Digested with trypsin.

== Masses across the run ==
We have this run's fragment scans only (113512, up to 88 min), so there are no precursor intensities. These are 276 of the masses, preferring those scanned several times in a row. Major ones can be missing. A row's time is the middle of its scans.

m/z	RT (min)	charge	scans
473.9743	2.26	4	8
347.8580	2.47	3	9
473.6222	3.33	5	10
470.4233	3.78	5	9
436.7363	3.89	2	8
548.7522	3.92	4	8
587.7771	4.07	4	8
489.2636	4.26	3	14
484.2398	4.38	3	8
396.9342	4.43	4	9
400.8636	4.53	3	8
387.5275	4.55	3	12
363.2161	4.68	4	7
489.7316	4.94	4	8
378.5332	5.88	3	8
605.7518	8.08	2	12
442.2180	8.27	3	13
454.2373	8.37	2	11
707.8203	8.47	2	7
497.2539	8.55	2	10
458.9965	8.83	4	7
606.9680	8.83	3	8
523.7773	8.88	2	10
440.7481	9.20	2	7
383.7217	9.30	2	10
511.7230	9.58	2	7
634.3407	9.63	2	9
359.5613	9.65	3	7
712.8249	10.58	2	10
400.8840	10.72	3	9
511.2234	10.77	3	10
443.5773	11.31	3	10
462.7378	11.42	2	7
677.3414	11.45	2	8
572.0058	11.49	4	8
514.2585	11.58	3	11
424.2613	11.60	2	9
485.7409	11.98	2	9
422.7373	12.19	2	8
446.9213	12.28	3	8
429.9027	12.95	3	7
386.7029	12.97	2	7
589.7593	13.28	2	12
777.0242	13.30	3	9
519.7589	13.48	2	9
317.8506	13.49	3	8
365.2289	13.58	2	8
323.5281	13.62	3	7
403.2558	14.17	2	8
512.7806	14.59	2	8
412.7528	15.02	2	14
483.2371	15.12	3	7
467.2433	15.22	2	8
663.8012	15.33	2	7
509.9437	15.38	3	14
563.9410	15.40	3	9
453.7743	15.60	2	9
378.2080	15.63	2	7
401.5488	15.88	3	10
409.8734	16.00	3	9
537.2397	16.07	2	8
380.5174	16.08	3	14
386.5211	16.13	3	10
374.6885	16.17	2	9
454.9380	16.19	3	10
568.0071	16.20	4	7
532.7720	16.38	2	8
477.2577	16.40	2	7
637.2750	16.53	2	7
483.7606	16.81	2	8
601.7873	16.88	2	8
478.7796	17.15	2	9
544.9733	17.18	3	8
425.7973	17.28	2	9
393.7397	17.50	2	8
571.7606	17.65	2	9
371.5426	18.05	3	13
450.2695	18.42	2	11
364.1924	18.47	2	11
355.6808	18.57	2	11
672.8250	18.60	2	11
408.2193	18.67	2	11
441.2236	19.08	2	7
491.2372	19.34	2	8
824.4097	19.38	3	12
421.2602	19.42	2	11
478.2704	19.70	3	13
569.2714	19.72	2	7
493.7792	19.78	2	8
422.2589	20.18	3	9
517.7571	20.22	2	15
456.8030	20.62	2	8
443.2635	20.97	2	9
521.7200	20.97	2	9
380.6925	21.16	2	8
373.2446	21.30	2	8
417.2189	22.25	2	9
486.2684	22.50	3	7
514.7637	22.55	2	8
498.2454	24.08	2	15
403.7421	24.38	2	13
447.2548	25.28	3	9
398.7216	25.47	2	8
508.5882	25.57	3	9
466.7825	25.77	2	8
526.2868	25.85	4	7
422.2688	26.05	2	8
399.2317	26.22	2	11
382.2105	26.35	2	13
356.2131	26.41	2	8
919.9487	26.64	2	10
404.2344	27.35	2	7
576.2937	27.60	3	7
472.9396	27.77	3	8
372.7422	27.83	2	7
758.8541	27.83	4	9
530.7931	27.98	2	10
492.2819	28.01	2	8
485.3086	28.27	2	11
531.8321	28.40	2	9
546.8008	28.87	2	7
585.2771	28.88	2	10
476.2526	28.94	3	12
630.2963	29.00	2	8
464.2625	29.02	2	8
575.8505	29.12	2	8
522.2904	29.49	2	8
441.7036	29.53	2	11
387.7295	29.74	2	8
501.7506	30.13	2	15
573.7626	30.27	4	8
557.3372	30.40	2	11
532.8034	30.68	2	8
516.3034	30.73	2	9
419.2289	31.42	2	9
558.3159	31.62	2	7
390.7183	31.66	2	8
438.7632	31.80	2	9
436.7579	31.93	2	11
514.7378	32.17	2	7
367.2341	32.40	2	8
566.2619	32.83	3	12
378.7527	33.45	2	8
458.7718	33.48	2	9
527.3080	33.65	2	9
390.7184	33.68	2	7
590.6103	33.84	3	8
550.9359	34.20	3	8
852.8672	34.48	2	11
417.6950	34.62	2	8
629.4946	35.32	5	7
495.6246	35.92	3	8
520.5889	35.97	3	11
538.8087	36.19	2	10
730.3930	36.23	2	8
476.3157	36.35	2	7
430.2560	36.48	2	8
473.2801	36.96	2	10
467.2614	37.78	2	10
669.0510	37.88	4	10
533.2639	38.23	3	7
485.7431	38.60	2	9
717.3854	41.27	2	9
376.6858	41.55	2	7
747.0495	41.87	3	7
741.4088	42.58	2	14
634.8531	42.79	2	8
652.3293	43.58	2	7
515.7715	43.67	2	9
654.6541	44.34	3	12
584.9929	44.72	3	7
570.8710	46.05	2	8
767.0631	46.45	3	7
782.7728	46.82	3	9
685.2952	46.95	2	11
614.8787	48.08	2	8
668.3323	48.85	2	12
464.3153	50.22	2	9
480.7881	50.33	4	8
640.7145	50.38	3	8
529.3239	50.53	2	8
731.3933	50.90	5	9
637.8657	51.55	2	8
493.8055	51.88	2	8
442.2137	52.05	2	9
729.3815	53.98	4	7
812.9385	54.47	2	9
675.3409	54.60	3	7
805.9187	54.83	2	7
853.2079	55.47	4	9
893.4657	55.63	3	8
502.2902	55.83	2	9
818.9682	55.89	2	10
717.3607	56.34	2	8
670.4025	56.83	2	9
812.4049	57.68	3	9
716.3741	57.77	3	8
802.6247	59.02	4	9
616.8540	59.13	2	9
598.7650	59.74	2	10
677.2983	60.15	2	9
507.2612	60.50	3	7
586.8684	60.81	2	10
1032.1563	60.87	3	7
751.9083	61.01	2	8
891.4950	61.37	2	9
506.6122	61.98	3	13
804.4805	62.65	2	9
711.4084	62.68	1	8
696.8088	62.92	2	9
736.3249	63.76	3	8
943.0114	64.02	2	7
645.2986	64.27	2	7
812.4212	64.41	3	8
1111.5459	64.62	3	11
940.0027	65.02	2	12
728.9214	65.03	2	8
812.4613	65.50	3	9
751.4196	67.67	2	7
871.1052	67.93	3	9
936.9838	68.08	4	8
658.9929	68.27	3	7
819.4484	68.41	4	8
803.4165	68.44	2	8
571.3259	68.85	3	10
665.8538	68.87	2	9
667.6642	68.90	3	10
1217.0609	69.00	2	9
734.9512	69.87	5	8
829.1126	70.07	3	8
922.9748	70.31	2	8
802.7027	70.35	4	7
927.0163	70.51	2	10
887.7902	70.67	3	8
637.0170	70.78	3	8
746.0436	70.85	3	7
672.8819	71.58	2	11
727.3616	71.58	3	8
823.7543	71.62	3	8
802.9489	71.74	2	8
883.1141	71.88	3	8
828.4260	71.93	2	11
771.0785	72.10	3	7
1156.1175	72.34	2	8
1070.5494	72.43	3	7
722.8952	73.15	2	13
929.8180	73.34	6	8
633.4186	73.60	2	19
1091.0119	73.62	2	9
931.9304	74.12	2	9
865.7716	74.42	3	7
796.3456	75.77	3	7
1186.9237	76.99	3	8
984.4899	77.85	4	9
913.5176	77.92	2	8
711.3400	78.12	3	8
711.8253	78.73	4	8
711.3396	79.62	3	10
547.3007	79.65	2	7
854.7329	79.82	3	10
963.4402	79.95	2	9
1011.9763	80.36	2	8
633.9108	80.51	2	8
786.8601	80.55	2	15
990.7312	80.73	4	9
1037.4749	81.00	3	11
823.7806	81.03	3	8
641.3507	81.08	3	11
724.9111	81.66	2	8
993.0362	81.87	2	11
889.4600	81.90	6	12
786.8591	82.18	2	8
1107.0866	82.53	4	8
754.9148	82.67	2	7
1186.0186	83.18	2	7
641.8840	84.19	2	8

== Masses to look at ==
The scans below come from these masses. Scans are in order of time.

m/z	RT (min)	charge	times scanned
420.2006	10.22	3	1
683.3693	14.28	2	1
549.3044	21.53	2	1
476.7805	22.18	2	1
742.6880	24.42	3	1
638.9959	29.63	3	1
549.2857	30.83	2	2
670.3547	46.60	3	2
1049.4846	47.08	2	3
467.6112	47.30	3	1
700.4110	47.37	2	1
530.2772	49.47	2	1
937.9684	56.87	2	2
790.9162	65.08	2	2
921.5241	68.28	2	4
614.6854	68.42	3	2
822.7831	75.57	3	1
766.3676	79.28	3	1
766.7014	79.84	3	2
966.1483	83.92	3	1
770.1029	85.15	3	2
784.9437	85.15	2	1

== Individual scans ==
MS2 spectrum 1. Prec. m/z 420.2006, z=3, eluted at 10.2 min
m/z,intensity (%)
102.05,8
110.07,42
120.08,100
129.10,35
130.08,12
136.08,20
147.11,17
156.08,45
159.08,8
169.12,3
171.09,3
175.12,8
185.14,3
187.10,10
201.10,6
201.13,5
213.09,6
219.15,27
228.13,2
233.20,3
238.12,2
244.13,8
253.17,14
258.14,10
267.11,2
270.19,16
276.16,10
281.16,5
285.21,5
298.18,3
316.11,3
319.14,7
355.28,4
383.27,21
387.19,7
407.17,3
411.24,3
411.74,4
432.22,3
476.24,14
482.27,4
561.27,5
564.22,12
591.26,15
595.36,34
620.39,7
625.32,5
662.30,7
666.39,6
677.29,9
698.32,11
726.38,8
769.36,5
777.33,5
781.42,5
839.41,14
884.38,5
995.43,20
Annotation:
156.08 y1 +H
319.14 y2 +Y
432.22 y3 +L
769.36 y6 +AHE
884.38 y7 +D
561.27 b5
698.32 b6 +H
995.43 y8-NH3
219.15 a2
228.13 int VQ
267.11 int HE
102.05 imm(E)
110.07 imm(H)
120.08 imm(F)
136.08 imm(Y)
Proposed peptides:
#1 FVQDAHELYH - 99%

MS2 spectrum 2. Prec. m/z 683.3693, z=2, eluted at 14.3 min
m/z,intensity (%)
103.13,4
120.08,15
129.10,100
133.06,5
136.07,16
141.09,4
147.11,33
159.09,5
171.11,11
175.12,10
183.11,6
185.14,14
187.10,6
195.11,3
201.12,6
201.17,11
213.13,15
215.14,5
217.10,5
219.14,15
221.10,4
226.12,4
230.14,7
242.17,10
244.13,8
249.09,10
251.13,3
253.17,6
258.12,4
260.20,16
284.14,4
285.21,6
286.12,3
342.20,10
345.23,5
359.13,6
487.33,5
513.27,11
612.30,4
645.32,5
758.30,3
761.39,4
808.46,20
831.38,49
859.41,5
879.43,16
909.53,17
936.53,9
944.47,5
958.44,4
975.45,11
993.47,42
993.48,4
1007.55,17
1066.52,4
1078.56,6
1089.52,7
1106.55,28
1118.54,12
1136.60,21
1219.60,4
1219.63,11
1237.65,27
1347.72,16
Annotation:
260.20 y2 +LK
487.33 y4 +NI
808.46 y7 +SYA
1007.55 y9 +AQ
1136.60 y10 +E
1237.65 y11 +T
645.32 b6
879.43 b8 +YA
993.47 b9 +N
1106.55 b10 +I
1219.63 b11 +L
129.10 y1-H2O
213.13 b2-NH3
975.45 b9-H2O
1089.52 b10-NH3
136.07 imm(Y)
Proposed peptides:
#1 KTEAQSYANILK - 99%

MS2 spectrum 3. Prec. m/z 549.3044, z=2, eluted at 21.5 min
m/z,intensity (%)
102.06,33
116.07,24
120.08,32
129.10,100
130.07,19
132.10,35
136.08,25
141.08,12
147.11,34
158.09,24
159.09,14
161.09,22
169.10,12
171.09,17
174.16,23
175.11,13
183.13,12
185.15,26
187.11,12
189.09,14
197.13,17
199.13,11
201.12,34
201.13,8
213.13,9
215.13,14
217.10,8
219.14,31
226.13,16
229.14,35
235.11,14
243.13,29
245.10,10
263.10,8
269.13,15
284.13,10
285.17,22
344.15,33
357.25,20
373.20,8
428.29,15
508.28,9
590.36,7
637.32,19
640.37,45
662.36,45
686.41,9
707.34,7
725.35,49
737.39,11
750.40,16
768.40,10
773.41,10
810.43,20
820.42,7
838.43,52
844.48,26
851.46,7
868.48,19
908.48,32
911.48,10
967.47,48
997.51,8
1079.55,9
Annotation:
147.11 y1 +K
357.25 y3 +PL
428.29 y4 +A
640.37 y6 +PD
868.48 y8 +DI
997.51 y9 +E
344.15 b3 +VED
851.46 y8-NH3
201.12 a2
102.06 imm(E)
Proposed peptides:
#1 VEDIPDAPLK picked at isotope +1 - 90%

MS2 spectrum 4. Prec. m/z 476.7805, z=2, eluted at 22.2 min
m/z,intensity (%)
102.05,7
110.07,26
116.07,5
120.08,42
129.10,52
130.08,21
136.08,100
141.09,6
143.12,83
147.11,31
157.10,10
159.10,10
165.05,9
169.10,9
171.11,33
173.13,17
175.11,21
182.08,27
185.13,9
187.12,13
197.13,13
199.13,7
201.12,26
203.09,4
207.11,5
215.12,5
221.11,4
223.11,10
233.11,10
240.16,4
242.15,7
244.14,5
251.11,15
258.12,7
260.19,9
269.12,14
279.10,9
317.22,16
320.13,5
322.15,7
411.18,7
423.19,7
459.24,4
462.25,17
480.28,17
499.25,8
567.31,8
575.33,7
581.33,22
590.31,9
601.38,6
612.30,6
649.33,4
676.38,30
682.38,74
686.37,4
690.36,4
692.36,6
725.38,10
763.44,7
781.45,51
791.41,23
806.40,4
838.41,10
Annotation:
260.19 y2 +LK
317.22 y3 +G
480.28 y4 +Y
581.33 y5 +T
682.38 y6 +T
781.45 y7 +V
171.11 b2 +GL
692.36 b7
763.44 y7-H2O
143.12 a2
423.19 int TTYG
136.08 imm(Y)
Proposed peptides:
#1 GLVTTYGLK picked at isotope +1 - 99%

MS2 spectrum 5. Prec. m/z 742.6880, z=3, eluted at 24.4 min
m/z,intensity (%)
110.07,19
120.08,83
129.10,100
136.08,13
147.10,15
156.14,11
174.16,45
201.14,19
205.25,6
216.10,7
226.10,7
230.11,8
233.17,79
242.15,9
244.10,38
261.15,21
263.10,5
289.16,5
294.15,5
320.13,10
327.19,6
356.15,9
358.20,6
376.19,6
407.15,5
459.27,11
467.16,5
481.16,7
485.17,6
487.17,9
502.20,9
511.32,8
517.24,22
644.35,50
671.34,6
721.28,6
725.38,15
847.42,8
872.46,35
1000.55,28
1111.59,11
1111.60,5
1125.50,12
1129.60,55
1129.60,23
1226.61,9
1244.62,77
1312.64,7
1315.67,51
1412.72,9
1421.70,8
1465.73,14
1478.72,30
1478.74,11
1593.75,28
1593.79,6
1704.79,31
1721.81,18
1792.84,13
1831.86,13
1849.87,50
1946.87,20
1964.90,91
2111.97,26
Annotation:
289.16 y2 +NR
459.27 y4 +GI
644.35 y6 +GQ
872.46 y8 +EV
1000.55 y9 +K
1129.60 y10 +E
1244.62 y11 +N(+0.98)
1315.67 y12 +A
1478.72 y13 +Y
1593.75 y14 +D
1721.81 y15 +Q
1792.84 y16 +A
1849.87 y17 +G
1964.90 y18 +D
2111.97 y19 +F
376.19 b3 +LFD
1111.59 y10-H2O
1226.61 y11-H2O
1704.79 y15-NH3
1831.86 y17-H2O
233.17 a2
263.10 int FD
407.15 int QDY
120.08 imm(F)
136.08 imm(Y)
Proposed peptides:
#1 LFDGAQDYAN(+0.98)EKEVGQGINR picked at isotope +1 - 90%

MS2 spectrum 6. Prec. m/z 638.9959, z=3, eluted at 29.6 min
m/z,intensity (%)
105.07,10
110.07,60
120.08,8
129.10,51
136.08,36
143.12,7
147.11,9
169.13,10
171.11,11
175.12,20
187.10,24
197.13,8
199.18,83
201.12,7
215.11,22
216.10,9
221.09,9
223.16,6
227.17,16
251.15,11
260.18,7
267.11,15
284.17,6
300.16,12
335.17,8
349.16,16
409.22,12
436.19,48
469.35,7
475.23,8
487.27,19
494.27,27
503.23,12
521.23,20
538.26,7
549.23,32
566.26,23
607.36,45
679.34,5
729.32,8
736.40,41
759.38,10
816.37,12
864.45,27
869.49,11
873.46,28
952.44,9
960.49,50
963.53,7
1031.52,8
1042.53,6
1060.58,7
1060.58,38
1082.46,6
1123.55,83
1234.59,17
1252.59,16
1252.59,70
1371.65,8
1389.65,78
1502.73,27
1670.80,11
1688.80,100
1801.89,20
Annotation:
175.12 y1 +R
494.27 y4 +GYV
607.36 y5 +L
736.40 y6 +E
873.46 y7 +H
960.49 y8 +S
1123.55 y9 +Y
1252.59 y10 +E
1389.65 y11 +H
1502.73 y12 +L
1688.80 y14 +GE
1801.89 y15 +I
1234.59 y10-H2O
1371.65 y11-H2O
1670.80 y14-H2O
199.18 a2
221.09 int GY
223.16 int LH-CO
251.15 int LH
267.11 int HE
300.16 int IGE
110.07 imm(H)
136.08 imm(Y)
Proposed peptides:
#1 LIGELHEYSHELGYVR - 99%

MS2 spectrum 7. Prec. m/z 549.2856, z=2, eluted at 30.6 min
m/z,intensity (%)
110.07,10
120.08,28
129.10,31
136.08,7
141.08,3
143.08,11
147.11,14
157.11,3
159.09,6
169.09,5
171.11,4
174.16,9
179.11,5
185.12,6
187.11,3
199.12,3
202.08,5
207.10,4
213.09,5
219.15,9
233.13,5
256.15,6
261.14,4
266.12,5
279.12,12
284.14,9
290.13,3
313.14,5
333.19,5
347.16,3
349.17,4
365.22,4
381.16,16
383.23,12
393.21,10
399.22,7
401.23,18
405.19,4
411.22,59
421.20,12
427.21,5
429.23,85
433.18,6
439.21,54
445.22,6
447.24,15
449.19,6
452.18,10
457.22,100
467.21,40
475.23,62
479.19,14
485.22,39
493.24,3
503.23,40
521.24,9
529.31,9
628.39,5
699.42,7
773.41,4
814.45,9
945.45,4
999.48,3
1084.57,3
Annotation:
147.11 y1 +K
333.19 y2 +W
529.31 y4 +VP
628.39 y5 +V
699.42 y6 +A
814.45 y7 +D
399.22 y7-NH3²⁺
452.18 b5-H2O
159.09 imm(W)
Proposed peptides:
#1 EGPDAVVPWK - 90%

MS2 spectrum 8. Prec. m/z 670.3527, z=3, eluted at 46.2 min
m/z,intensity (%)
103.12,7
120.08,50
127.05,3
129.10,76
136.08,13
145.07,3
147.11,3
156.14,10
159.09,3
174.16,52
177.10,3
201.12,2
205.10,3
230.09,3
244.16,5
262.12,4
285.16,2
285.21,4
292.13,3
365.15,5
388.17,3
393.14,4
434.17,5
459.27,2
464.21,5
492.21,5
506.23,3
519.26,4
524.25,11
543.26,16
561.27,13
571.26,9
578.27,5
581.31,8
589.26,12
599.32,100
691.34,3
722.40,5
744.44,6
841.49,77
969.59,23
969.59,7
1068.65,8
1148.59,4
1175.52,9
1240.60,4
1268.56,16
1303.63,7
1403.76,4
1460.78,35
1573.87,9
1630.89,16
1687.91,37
Annotation:
459.27 y4
744.44 y7 +TAL
841.49 y8 +P
969.59 y9 +K
1068.65 y10 +V
1403.76 y13 +GDY
1460.78 y14 +G
1573.87 y15 +I
1630.89 y16 +G
1687.91 y17 +G
434.17 b5
292.13 a3
177.10 int GF-CO
205.10 int GF
262.12 int GFG
285.16 int ANV
120.08 imm(F)
136.08 imm(Y)
Proposed peptides:
#1 N(+0.98)GFGGIGGDYVKPTALANVR picked at isotope +2 - 80%
#2 NGFGGIGGDYVKPTALANVR picked at isotope +3 - 10%

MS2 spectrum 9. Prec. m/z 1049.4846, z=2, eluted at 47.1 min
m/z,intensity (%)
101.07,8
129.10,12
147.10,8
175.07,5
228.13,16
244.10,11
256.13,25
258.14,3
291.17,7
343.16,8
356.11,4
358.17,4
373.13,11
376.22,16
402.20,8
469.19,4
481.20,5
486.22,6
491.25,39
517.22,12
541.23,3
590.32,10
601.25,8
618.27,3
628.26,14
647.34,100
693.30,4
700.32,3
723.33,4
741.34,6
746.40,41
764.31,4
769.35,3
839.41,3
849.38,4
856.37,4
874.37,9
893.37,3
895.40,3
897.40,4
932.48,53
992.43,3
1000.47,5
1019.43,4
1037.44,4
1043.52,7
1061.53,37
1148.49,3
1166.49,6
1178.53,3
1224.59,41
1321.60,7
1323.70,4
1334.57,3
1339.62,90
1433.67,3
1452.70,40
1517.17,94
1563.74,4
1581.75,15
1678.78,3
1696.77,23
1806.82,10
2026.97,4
Annotation:
376.22 y3 +TQK
491.25 y4 +D
590.32 y5 +V
647.34 y6 +G
746.40 y7 +V
932.48 y8 +W
1061.53 y9 +E
1224.59 y10 +Y
1339.62 y11 +D
1452.70 y12 +I
1581.75 y13 +E
1696.77 y14 +D
175.07 b2 +SS
402.20 b4 +VQ
517.22 b5 +D
1037.44 b9
1166.49 b10 +E
258.14 y2-NH3
1043.52 y9-H2O
1321.60 y11-H2O
1563.74 y13-H2O
1806.82 y15-H2O
256.13 b3-H2O
628.26 b6-H2O
741.34 b7-H2O
856.37 b8-H2O
1019.43 b9-H2O
1148.49 b10-H2O
228.13 int VQ
343.16 int VQD
373.13 int QDE
486.22 int QDEI
101.07 imm(Q)
Proposed peptides:
#1 SSVQDEIDYEWVGVDTQK - 99%

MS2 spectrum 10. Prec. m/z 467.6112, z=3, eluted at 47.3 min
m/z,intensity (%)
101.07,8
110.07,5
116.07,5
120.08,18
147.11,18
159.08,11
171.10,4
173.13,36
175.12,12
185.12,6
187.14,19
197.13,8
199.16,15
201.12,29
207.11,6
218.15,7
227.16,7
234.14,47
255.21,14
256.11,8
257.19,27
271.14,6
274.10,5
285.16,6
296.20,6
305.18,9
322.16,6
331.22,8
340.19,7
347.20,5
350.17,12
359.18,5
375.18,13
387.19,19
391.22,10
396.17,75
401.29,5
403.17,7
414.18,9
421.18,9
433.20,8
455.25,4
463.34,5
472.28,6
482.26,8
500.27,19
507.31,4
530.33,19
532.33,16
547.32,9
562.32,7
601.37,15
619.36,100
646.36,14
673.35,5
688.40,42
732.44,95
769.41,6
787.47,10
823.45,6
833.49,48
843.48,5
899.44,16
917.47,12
Annotation:
147.11 y1 +K
218.15 y2 +A
530.33 y5 +AQL
601.37 y6 +A
688.40 y7 +S
787.47 y8 +V
500.27 b5
201.12 y2-NH3
482.26 b5-H2O
472.28 a5
101.07 imm(Q)
Proposed peptides:
#1 ILDSALVSAAQLAK picked at isotope +1 - 99%

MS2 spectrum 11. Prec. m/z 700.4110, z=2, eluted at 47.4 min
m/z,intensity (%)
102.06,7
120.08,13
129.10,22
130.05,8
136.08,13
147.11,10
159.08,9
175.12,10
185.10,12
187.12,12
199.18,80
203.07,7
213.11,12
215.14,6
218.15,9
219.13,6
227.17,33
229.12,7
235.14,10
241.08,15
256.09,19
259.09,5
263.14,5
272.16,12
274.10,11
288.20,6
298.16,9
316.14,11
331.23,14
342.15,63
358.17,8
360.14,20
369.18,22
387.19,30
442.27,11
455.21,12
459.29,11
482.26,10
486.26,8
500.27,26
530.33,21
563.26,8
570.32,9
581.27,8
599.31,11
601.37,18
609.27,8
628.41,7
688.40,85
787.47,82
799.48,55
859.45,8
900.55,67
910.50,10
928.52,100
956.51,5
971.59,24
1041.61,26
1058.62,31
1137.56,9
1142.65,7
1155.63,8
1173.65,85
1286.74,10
Annotation:
147.11 y1 +K
218.15 y2 +A
459.29 y4 +QL
530.33 y5 +A
601.37 y6 +A
688.40 y7 +S
787.47 y8 +V
900.55 y9 +L
971.59 y10 +A
1058.62 y11 +S
1173.65 y12 +D
1286.74 y13 +L
227.17 b2 +IL
500.27 b5 +DSA
129.10 y1-H2O
442.27 y4-NH3
1155.63 y12-H2O
482.26 b5-H2O
199.18 a2
256.09 int DSA-H2O
272.16 int SAL
274.10 int DSA
358.17 int SAAQ
387.19 int LDSA
Proposed peptides:
#1 ILDSALVSAAQLAK - 99%

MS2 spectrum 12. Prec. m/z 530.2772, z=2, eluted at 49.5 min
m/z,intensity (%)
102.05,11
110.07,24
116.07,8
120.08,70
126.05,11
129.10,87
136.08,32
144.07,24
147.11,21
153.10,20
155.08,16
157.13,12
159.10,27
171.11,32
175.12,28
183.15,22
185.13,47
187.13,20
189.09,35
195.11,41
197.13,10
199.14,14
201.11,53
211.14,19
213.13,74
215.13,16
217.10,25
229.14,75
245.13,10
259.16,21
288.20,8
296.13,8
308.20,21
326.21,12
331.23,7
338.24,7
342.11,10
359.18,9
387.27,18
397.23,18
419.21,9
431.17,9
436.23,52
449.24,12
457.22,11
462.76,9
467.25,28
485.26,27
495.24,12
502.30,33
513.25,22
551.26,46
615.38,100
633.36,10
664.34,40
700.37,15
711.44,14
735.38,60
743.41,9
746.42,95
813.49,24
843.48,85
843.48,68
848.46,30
Annotation:
175.12 y1 +R
288.20 y2 +L
387.27 y3 +V
502.30 y4 +D
615.38 y5 +L
308.20 y5²⁺
746.42 y6 +M
843.48 y7 +P
296.13 b3-H2O
189.09 a2
Proposed peptides:
#1 DTPMLDVLR - 99%

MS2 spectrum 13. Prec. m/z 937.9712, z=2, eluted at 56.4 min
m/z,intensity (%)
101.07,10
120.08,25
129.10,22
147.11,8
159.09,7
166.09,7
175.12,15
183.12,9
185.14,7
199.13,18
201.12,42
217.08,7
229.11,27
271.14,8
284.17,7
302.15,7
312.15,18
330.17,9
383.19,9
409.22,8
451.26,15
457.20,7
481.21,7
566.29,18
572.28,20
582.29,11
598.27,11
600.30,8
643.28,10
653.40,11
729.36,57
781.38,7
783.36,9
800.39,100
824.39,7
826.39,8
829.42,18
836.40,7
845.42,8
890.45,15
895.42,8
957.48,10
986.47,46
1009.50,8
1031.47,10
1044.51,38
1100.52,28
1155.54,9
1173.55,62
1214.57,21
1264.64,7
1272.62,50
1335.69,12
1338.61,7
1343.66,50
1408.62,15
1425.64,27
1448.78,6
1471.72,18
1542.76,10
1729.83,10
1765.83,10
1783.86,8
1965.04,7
Annotation:
175.12 y1 +R
409.22 y3 +FS
572.28 y4 +Y
829.42 y7 +TGV
957.48 y8 +Q
1044.51 y9 +S
1173.55 y10 +E
1272.62 y11 +V
1343.66 y12 +A
1471.72 y13 +Q
1542.76 y14 +A
217.08 b2 +ES
330.17 b3 +I
600.30 b6 +AQA
1155.54 y10-H2O
312.15 b3-H2O
383.19 b4-H2O
582.29 b6-H2O
101.07 imm(Q)
120.08 imm(F)
Proposed peptides:
#1 ESIAQAVESQTGVYFSR picked at isotope +3 - 99%

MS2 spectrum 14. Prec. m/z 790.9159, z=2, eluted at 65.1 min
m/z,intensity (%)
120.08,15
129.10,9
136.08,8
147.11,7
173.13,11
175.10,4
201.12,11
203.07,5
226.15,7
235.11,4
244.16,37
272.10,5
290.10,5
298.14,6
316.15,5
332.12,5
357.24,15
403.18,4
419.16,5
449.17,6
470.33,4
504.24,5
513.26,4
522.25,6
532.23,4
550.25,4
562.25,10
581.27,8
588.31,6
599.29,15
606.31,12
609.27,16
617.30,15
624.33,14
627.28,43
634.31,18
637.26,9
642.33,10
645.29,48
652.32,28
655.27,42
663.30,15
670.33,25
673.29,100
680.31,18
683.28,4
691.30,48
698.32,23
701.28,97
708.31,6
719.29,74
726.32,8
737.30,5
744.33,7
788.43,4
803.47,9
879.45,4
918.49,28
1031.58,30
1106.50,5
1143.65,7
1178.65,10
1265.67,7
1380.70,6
Annotation:
147.11 y1 +K
244.16 y2 +P
470.33 y4 +IL
803.47 y7 +EGF
918.49 y8 +D
1031.58 y9 +L
1178.65 y10 +F
1265.67 y11 +S
1380.70 y12 +D
201.12 b2 +LS
316.15 b3 +D
403.18 b4 +S
550.25 b5 +F
129.10 y1-H2O
298.14 b3-H2O
532.23 b5-H2O
173.13 a2
522.25 a5
290.10 int SDS
449.17 int DEGF
120.08 imm(F)
Proposed peptides:
#1 LSDSFLDEGFILPK - 99%

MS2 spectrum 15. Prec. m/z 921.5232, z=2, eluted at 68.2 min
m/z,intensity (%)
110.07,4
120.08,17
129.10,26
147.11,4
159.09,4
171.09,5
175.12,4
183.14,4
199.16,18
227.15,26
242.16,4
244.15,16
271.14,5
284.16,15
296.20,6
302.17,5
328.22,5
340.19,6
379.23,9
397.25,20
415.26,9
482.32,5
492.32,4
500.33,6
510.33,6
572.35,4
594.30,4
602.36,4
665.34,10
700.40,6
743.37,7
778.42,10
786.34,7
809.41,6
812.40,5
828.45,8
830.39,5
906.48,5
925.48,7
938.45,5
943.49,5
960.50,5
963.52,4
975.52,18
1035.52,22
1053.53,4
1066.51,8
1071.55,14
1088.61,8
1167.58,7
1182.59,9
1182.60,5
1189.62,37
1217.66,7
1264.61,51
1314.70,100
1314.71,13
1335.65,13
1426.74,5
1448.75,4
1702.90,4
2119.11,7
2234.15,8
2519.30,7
Annotation:
147.11 y1 +K
572.35 y5
700.40 y6 +Q
828.45 y7 +Q
975.52 y8 +F
1088.61 y9 +I
1217.66 y10 +E
1314.71 y11 +P
328.22 b3 +LLT
415.26 b4 +S
129.10 y1-H2O
397.25 b4-H2O
510.33 b5-H2O
120.08 imm(F)
Proposed peptides:
#1 LLTSLPEIFQQSIQPK - 99%

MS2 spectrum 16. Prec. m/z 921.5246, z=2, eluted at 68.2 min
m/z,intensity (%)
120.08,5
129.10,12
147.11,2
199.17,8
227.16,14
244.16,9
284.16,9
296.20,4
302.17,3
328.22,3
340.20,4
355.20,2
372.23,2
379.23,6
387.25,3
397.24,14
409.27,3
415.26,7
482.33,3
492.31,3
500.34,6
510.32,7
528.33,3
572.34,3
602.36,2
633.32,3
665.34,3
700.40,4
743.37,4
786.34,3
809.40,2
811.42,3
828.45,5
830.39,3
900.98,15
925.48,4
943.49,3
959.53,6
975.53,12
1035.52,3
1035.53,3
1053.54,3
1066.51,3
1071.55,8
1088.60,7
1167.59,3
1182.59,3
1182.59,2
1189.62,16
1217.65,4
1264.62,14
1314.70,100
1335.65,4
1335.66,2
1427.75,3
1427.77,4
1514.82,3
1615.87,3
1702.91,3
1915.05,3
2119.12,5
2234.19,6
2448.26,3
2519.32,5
The same precursor as scan 15 and at about the same time. Recurring here: that scan's y1, y5, y6, y7, y8, y9, y10 and y11.
Annotation:
147.11 y1 +K
372.23 y3 +QP
572.34 y5 +SI
700.40 y6 +Q
828.45 y7 +Q
975.53 y8 +F
1088.60 y9 +I
1217.65 y10 +E
1314.70 y11 +P
1514.82 y13 +SL
1615.87 y14 +T
328.22 b3 +LLT
415.26 b4 +S
129.10 y1-H2O
355.20 y3-NH3
397.24 b4-H2O
510.32 b5-H2O
284.16 int LTS-H2O
302.17 int LTS
743.37 int PEIFQQ
120.08 imm(F)
Proposed peptides:
#1 LLTSLPEIFQQSIQPK - 99%

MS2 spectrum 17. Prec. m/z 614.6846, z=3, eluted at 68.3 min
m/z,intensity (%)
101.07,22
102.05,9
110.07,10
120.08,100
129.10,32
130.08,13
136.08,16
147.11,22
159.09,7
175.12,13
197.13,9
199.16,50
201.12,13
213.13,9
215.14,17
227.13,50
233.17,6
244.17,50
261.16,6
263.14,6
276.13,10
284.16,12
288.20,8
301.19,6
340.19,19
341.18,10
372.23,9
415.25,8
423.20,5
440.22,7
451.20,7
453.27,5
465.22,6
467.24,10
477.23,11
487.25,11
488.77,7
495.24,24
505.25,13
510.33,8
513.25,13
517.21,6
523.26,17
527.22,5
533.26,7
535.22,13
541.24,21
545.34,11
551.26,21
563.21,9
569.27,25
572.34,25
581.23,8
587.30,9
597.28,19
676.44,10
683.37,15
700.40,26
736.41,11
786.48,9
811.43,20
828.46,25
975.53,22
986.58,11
The same neutral mass as scan 15, at another charge and at about the same time. Recurring here: scan 15's b4, y1, y5, y6, y7 and y8.
Annotation:
147.11 y1 +K
244.17 y2 +P
372.23 y3 +Q
572.34 y5 +SI
700.40 y6 +Q
828.46 y7 +Q
975.53 y8 +F
415.25 b4
129.10 y1-H2O
683.37 y6-NH3
811.43 y7-NH3
510.33 b5-H2O
340.19 int LPE
453.27 int LPEI
487.25 int PEIF
101.07 imm(Q)
120.08 imm(F)
Proposed peptides:
#1 LLTSLPEIFQQSIQPK - 95%

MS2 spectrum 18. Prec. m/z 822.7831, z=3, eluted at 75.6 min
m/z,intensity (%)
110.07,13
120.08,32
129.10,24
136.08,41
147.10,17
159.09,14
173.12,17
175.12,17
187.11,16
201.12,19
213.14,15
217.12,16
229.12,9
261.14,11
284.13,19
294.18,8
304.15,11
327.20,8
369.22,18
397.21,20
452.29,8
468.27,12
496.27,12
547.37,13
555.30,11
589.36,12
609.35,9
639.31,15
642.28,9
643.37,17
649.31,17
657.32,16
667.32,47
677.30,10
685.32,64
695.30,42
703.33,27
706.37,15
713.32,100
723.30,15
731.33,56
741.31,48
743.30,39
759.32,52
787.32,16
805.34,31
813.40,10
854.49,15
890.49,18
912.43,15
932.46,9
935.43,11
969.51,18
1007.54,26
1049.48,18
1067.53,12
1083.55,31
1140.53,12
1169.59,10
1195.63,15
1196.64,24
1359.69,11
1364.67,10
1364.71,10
Annotation:
175.12 y1 +R
468.27 y4 +HVG
555.30 y5 +S
854.49 y8 +SVL
969.51 y9 +D
1083.55 y10 +N
1196.64 y11 +I
1359.69 y12 +Y
452.29 b5
110.07 imm(H)
136.08 imm(Y)
Proposed peptides:
#1 LPAAVLNAAVDAYINDSVLSHVGR picked at isotope +1 - 85%

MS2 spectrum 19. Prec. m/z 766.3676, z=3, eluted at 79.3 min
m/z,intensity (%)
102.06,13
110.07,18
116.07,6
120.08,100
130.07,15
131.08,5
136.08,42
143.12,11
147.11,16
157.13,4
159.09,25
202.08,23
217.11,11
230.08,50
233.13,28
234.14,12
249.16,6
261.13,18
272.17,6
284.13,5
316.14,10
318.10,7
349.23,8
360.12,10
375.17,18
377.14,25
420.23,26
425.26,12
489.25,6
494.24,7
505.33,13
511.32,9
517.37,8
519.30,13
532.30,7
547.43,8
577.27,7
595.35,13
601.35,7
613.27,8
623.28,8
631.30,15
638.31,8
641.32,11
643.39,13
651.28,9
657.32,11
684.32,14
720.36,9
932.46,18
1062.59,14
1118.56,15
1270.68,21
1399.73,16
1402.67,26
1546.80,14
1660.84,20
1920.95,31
Annotation:
147.11 y1 +K
234.14 y2 +S
420.23 y3 +W
519.30 y4 +V
1270.68 y11
1399.73 y12 +E
1546.80 y13 +F
1660.84 y14 +N
1920.95 y16 +PY
230.08 b2 +ND
377.14 b3 +F
360.12 b3-NH3
202.08 a2
375.17 int PYN
102.06 imm(E)
110.07 imm(H)
120.08 imm(F)
136.08 imm(Y)
159.09 imm(W)
Proposed peptides:
#1 NDFPYNFESDVSHLLVWSK - 99%

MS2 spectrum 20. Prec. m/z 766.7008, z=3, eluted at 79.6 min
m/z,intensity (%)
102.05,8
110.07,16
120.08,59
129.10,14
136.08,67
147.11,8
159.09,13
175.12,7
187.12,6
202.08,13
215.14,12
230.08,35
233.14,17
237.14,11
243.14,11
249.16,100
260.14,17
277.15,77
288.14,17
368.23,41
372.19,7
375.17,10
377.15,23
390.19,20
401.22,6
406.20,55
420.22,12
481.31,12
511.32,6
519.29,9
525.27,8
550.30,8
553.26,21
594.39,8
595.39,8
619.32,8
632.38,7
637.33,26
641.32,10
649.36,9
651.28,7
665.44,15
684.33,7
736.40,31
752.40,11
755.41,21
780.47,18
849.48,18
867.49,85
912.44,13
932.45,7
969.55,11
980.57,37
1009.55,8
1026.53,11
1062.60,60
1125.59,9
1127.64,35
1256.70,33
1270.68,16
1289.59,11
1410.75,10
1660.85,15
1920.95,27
Annotation:
147.11 y1 +K
420.22 y3 +WS
519.29 y4 +V
632.38 y5 +L
969.55 y8 +SHL
1270.68 y11 +SDV
1660.85 y14 +NFE
912.44 y15²⁺ +Y
1920.95 y16 +P
230.08 b2 +ND
377.15 b3 +F
129.10 y1-H2O
202.08 a2
375.17 int PYN
651.28 int PYNFE
102.05 imm(E)
110.07 imm(H)
120.08 imm(F)
136.08 imm(Y)
Proposed peptides:
#1 NDFPYNFESDVSHLLVWSK picked at isotope +1 - 99%

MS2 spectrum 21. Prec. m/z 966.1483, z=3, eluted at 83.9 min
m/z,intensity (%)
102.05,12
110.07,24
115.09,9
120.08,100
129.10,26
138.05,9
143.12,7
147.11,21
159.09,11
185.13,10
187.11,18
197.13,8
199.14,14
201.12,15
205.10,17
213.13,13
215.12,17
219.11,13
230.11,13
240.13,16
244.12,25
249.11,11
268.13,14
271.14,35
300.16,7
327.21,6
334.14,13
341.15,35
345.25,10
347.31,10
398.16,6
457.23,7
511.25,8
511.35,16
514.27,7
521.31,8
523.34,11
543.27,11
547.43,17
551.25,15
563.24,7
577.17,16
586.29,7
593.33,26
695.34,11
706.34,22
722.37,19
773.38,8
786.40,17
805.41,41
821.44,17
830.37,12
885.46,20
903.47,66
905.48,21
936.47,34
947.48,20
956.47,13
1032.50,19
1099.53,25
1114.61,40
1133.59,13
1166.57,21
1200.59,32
Annotation:
147.11 y1 +K
593.33 y5
722.37 y6 +E
821.44 y7 +V
936.47 y8 +D
1099.53 y9 +Y
1200.59 y10 +T
205.10 b2 +FG
334.14 b3 +E
563.24 b5 +TQ
129.10 y1-H2O
300.16 int ALD
102.05 imm(E)
110.07 imm(H)
120.08 imm(F)
Proposed peptides:
#1 FGETQFVVSHYALDVTYDVEGFIEK picked at isotope +3 - 90%

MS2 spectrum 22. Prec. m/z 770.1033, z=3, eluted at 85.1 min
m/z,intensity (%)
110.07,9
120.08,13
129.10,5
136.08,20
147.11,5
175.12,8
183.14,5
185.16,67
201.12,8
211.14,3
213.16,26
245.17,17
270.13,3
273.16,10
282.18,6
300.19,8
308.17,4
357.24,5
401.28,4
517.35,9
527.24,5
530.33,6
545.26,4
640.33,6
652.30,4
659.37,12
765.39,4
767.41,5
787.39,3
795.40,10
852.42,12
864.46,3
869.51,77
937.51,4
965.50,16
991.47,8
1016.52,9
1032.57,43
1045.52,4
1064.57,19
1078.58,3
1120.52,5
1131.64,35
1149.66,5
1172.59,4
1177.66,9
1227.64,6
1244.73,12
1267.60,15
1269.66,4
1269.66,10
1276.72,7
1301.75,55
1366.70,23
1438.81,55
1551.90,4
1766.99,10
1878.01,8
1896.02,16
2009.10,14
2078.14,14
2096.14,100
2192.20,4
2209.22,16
Annotation:
175.12 y1 +R
530.33 y4 +ELI
659.37 y5 +E
869.51 y7 +PL
1032.57 y8 +Y
1131.64 y9 +V
1244.73 y10 +I
1301.75 y11 +G
1438.81 y12 +H
1551.90 y13 +L
1766.99 y15 +NT
1896.02 y16 +E
2009.10 y17 +L
2096.14 y18 +S
2209.22 y19 +L
213.16 b2 +VL
300.19 b3 +S
1064.57 b10
1177.66 b11 +I
1276.72 b12 +V
1878.01 y16-H2O
2078.14 y18-H2O
2192.20 y19-NH3
282.18 b3-H2O
185.16 a2
1149.66 a11
308.17 int LHG
110.07 imm(H)
136.08 imm(Y)
Proposed peptides:
#1 VLSLENTLHGIVYPLEELIR - 99%

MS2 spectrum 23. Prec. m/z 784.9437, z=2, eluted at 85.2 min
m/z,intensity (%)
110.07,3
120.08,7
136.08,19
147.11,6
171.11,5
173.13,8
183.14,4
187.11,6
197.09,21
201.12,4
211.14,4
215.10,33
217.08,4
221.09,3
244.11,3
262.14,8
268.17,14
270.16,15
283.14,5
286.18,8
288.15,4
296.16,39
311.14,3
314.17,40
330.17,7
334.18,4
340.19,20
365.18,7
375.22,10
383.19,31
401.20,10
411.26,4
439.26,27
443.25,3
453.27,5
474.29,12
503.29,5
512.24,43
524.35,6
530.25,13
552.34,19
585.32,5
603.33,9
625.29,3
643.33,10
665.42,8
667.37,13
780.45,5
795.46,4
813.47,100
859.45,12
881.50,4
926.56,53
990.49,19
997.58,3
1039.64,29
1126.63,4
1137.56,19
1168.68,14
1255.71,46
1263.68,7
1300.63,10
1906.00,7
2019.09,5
Annotation:
147.11 y1 +K
262.14 y2 +D
474.29 y4 +VI
603.33 y5 +E
813.47 y7 +PL
926.56 y8 +L
1039.64 y9 +I
1168.68 y10 +E
1255.71 y11 +S
215.10 b2 +(+42.01)-AT
314.17 b3 +V
401.20 b4 +S
530.25 b5 +E
643.33 b6 +I
585.32 y5-H2O
795.46 y7-H2O
197.09 b2-H2O
296.16 b3-H2O
383.19 b4-H2O
512.24 b5-H2O
187.11 a2
286.18 a3
173.13 int TV-CO
201.12 int TV
211.14 int LP
217.08 int SE
288.15 int TVS
330.17 int SEI
340.19 int PLE
439.26 int PLEV
443.25 int SEIL
453.27 int EILP
552.34 int PLEVI
667.37 int PLEVID
Proposed peptides:
#1 (+42.01)-ATVSEILPLEVIDK - 99%

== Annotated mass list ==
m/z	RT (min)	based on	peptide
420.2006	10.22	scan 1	FVQDAHELYH
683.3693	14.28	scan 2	KTEAQSYANILK
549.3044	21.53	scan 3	VEDIPDAPLK picked at isotope +1
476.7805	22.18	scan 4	GLVTTYGLK picked at isotope +1
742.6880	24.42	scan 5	LFDGAQDYAN(+0.98)EKEVGQGINR picked at isotope +1
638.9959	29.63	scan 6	LIGELHEYSHELGYVR
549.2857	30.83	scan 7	EGPDAVVPWK
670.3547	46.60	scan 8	N(+0.98)GFGGIGGDYVKPTALANVR picked at isotope +2 (uncertain)
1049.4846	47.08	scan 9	SSVQDEIDYEWVGVDTQK
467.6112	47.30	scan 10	ILDSALVSAAQLAK picked at isotope +1
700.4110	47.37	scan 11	ILDSALVSAAQLAK
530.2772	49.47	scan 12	DTPMLDVLR
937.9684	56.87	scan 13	ESIAQAVESQTGVYFSR picked at isotope +3
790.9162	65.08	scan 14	LSDSFLDEGFILPK
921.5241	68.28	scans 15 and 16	LLTSLPEIFQQSIQPK
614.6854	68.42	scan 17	LLTSLPEIFQQSIQPK
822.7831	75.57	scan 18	LPAAVLNAAVDAYINDSVLSHVGR picked at isotope +1
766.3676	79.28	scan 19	NDFPYNFESDVSHLLVWSK
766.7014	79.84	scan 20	NDFPYNFESDVSHLLVWSK picked at isotope +1
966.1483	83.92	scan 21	FGETQFVVSHYALDVTYDVEGFIEK picked at isotope +3
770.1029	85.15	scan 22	VLSLENTLHGIVYPLEELIR
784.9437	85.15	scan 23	(+42.01)-ATVSEILPLEVIDK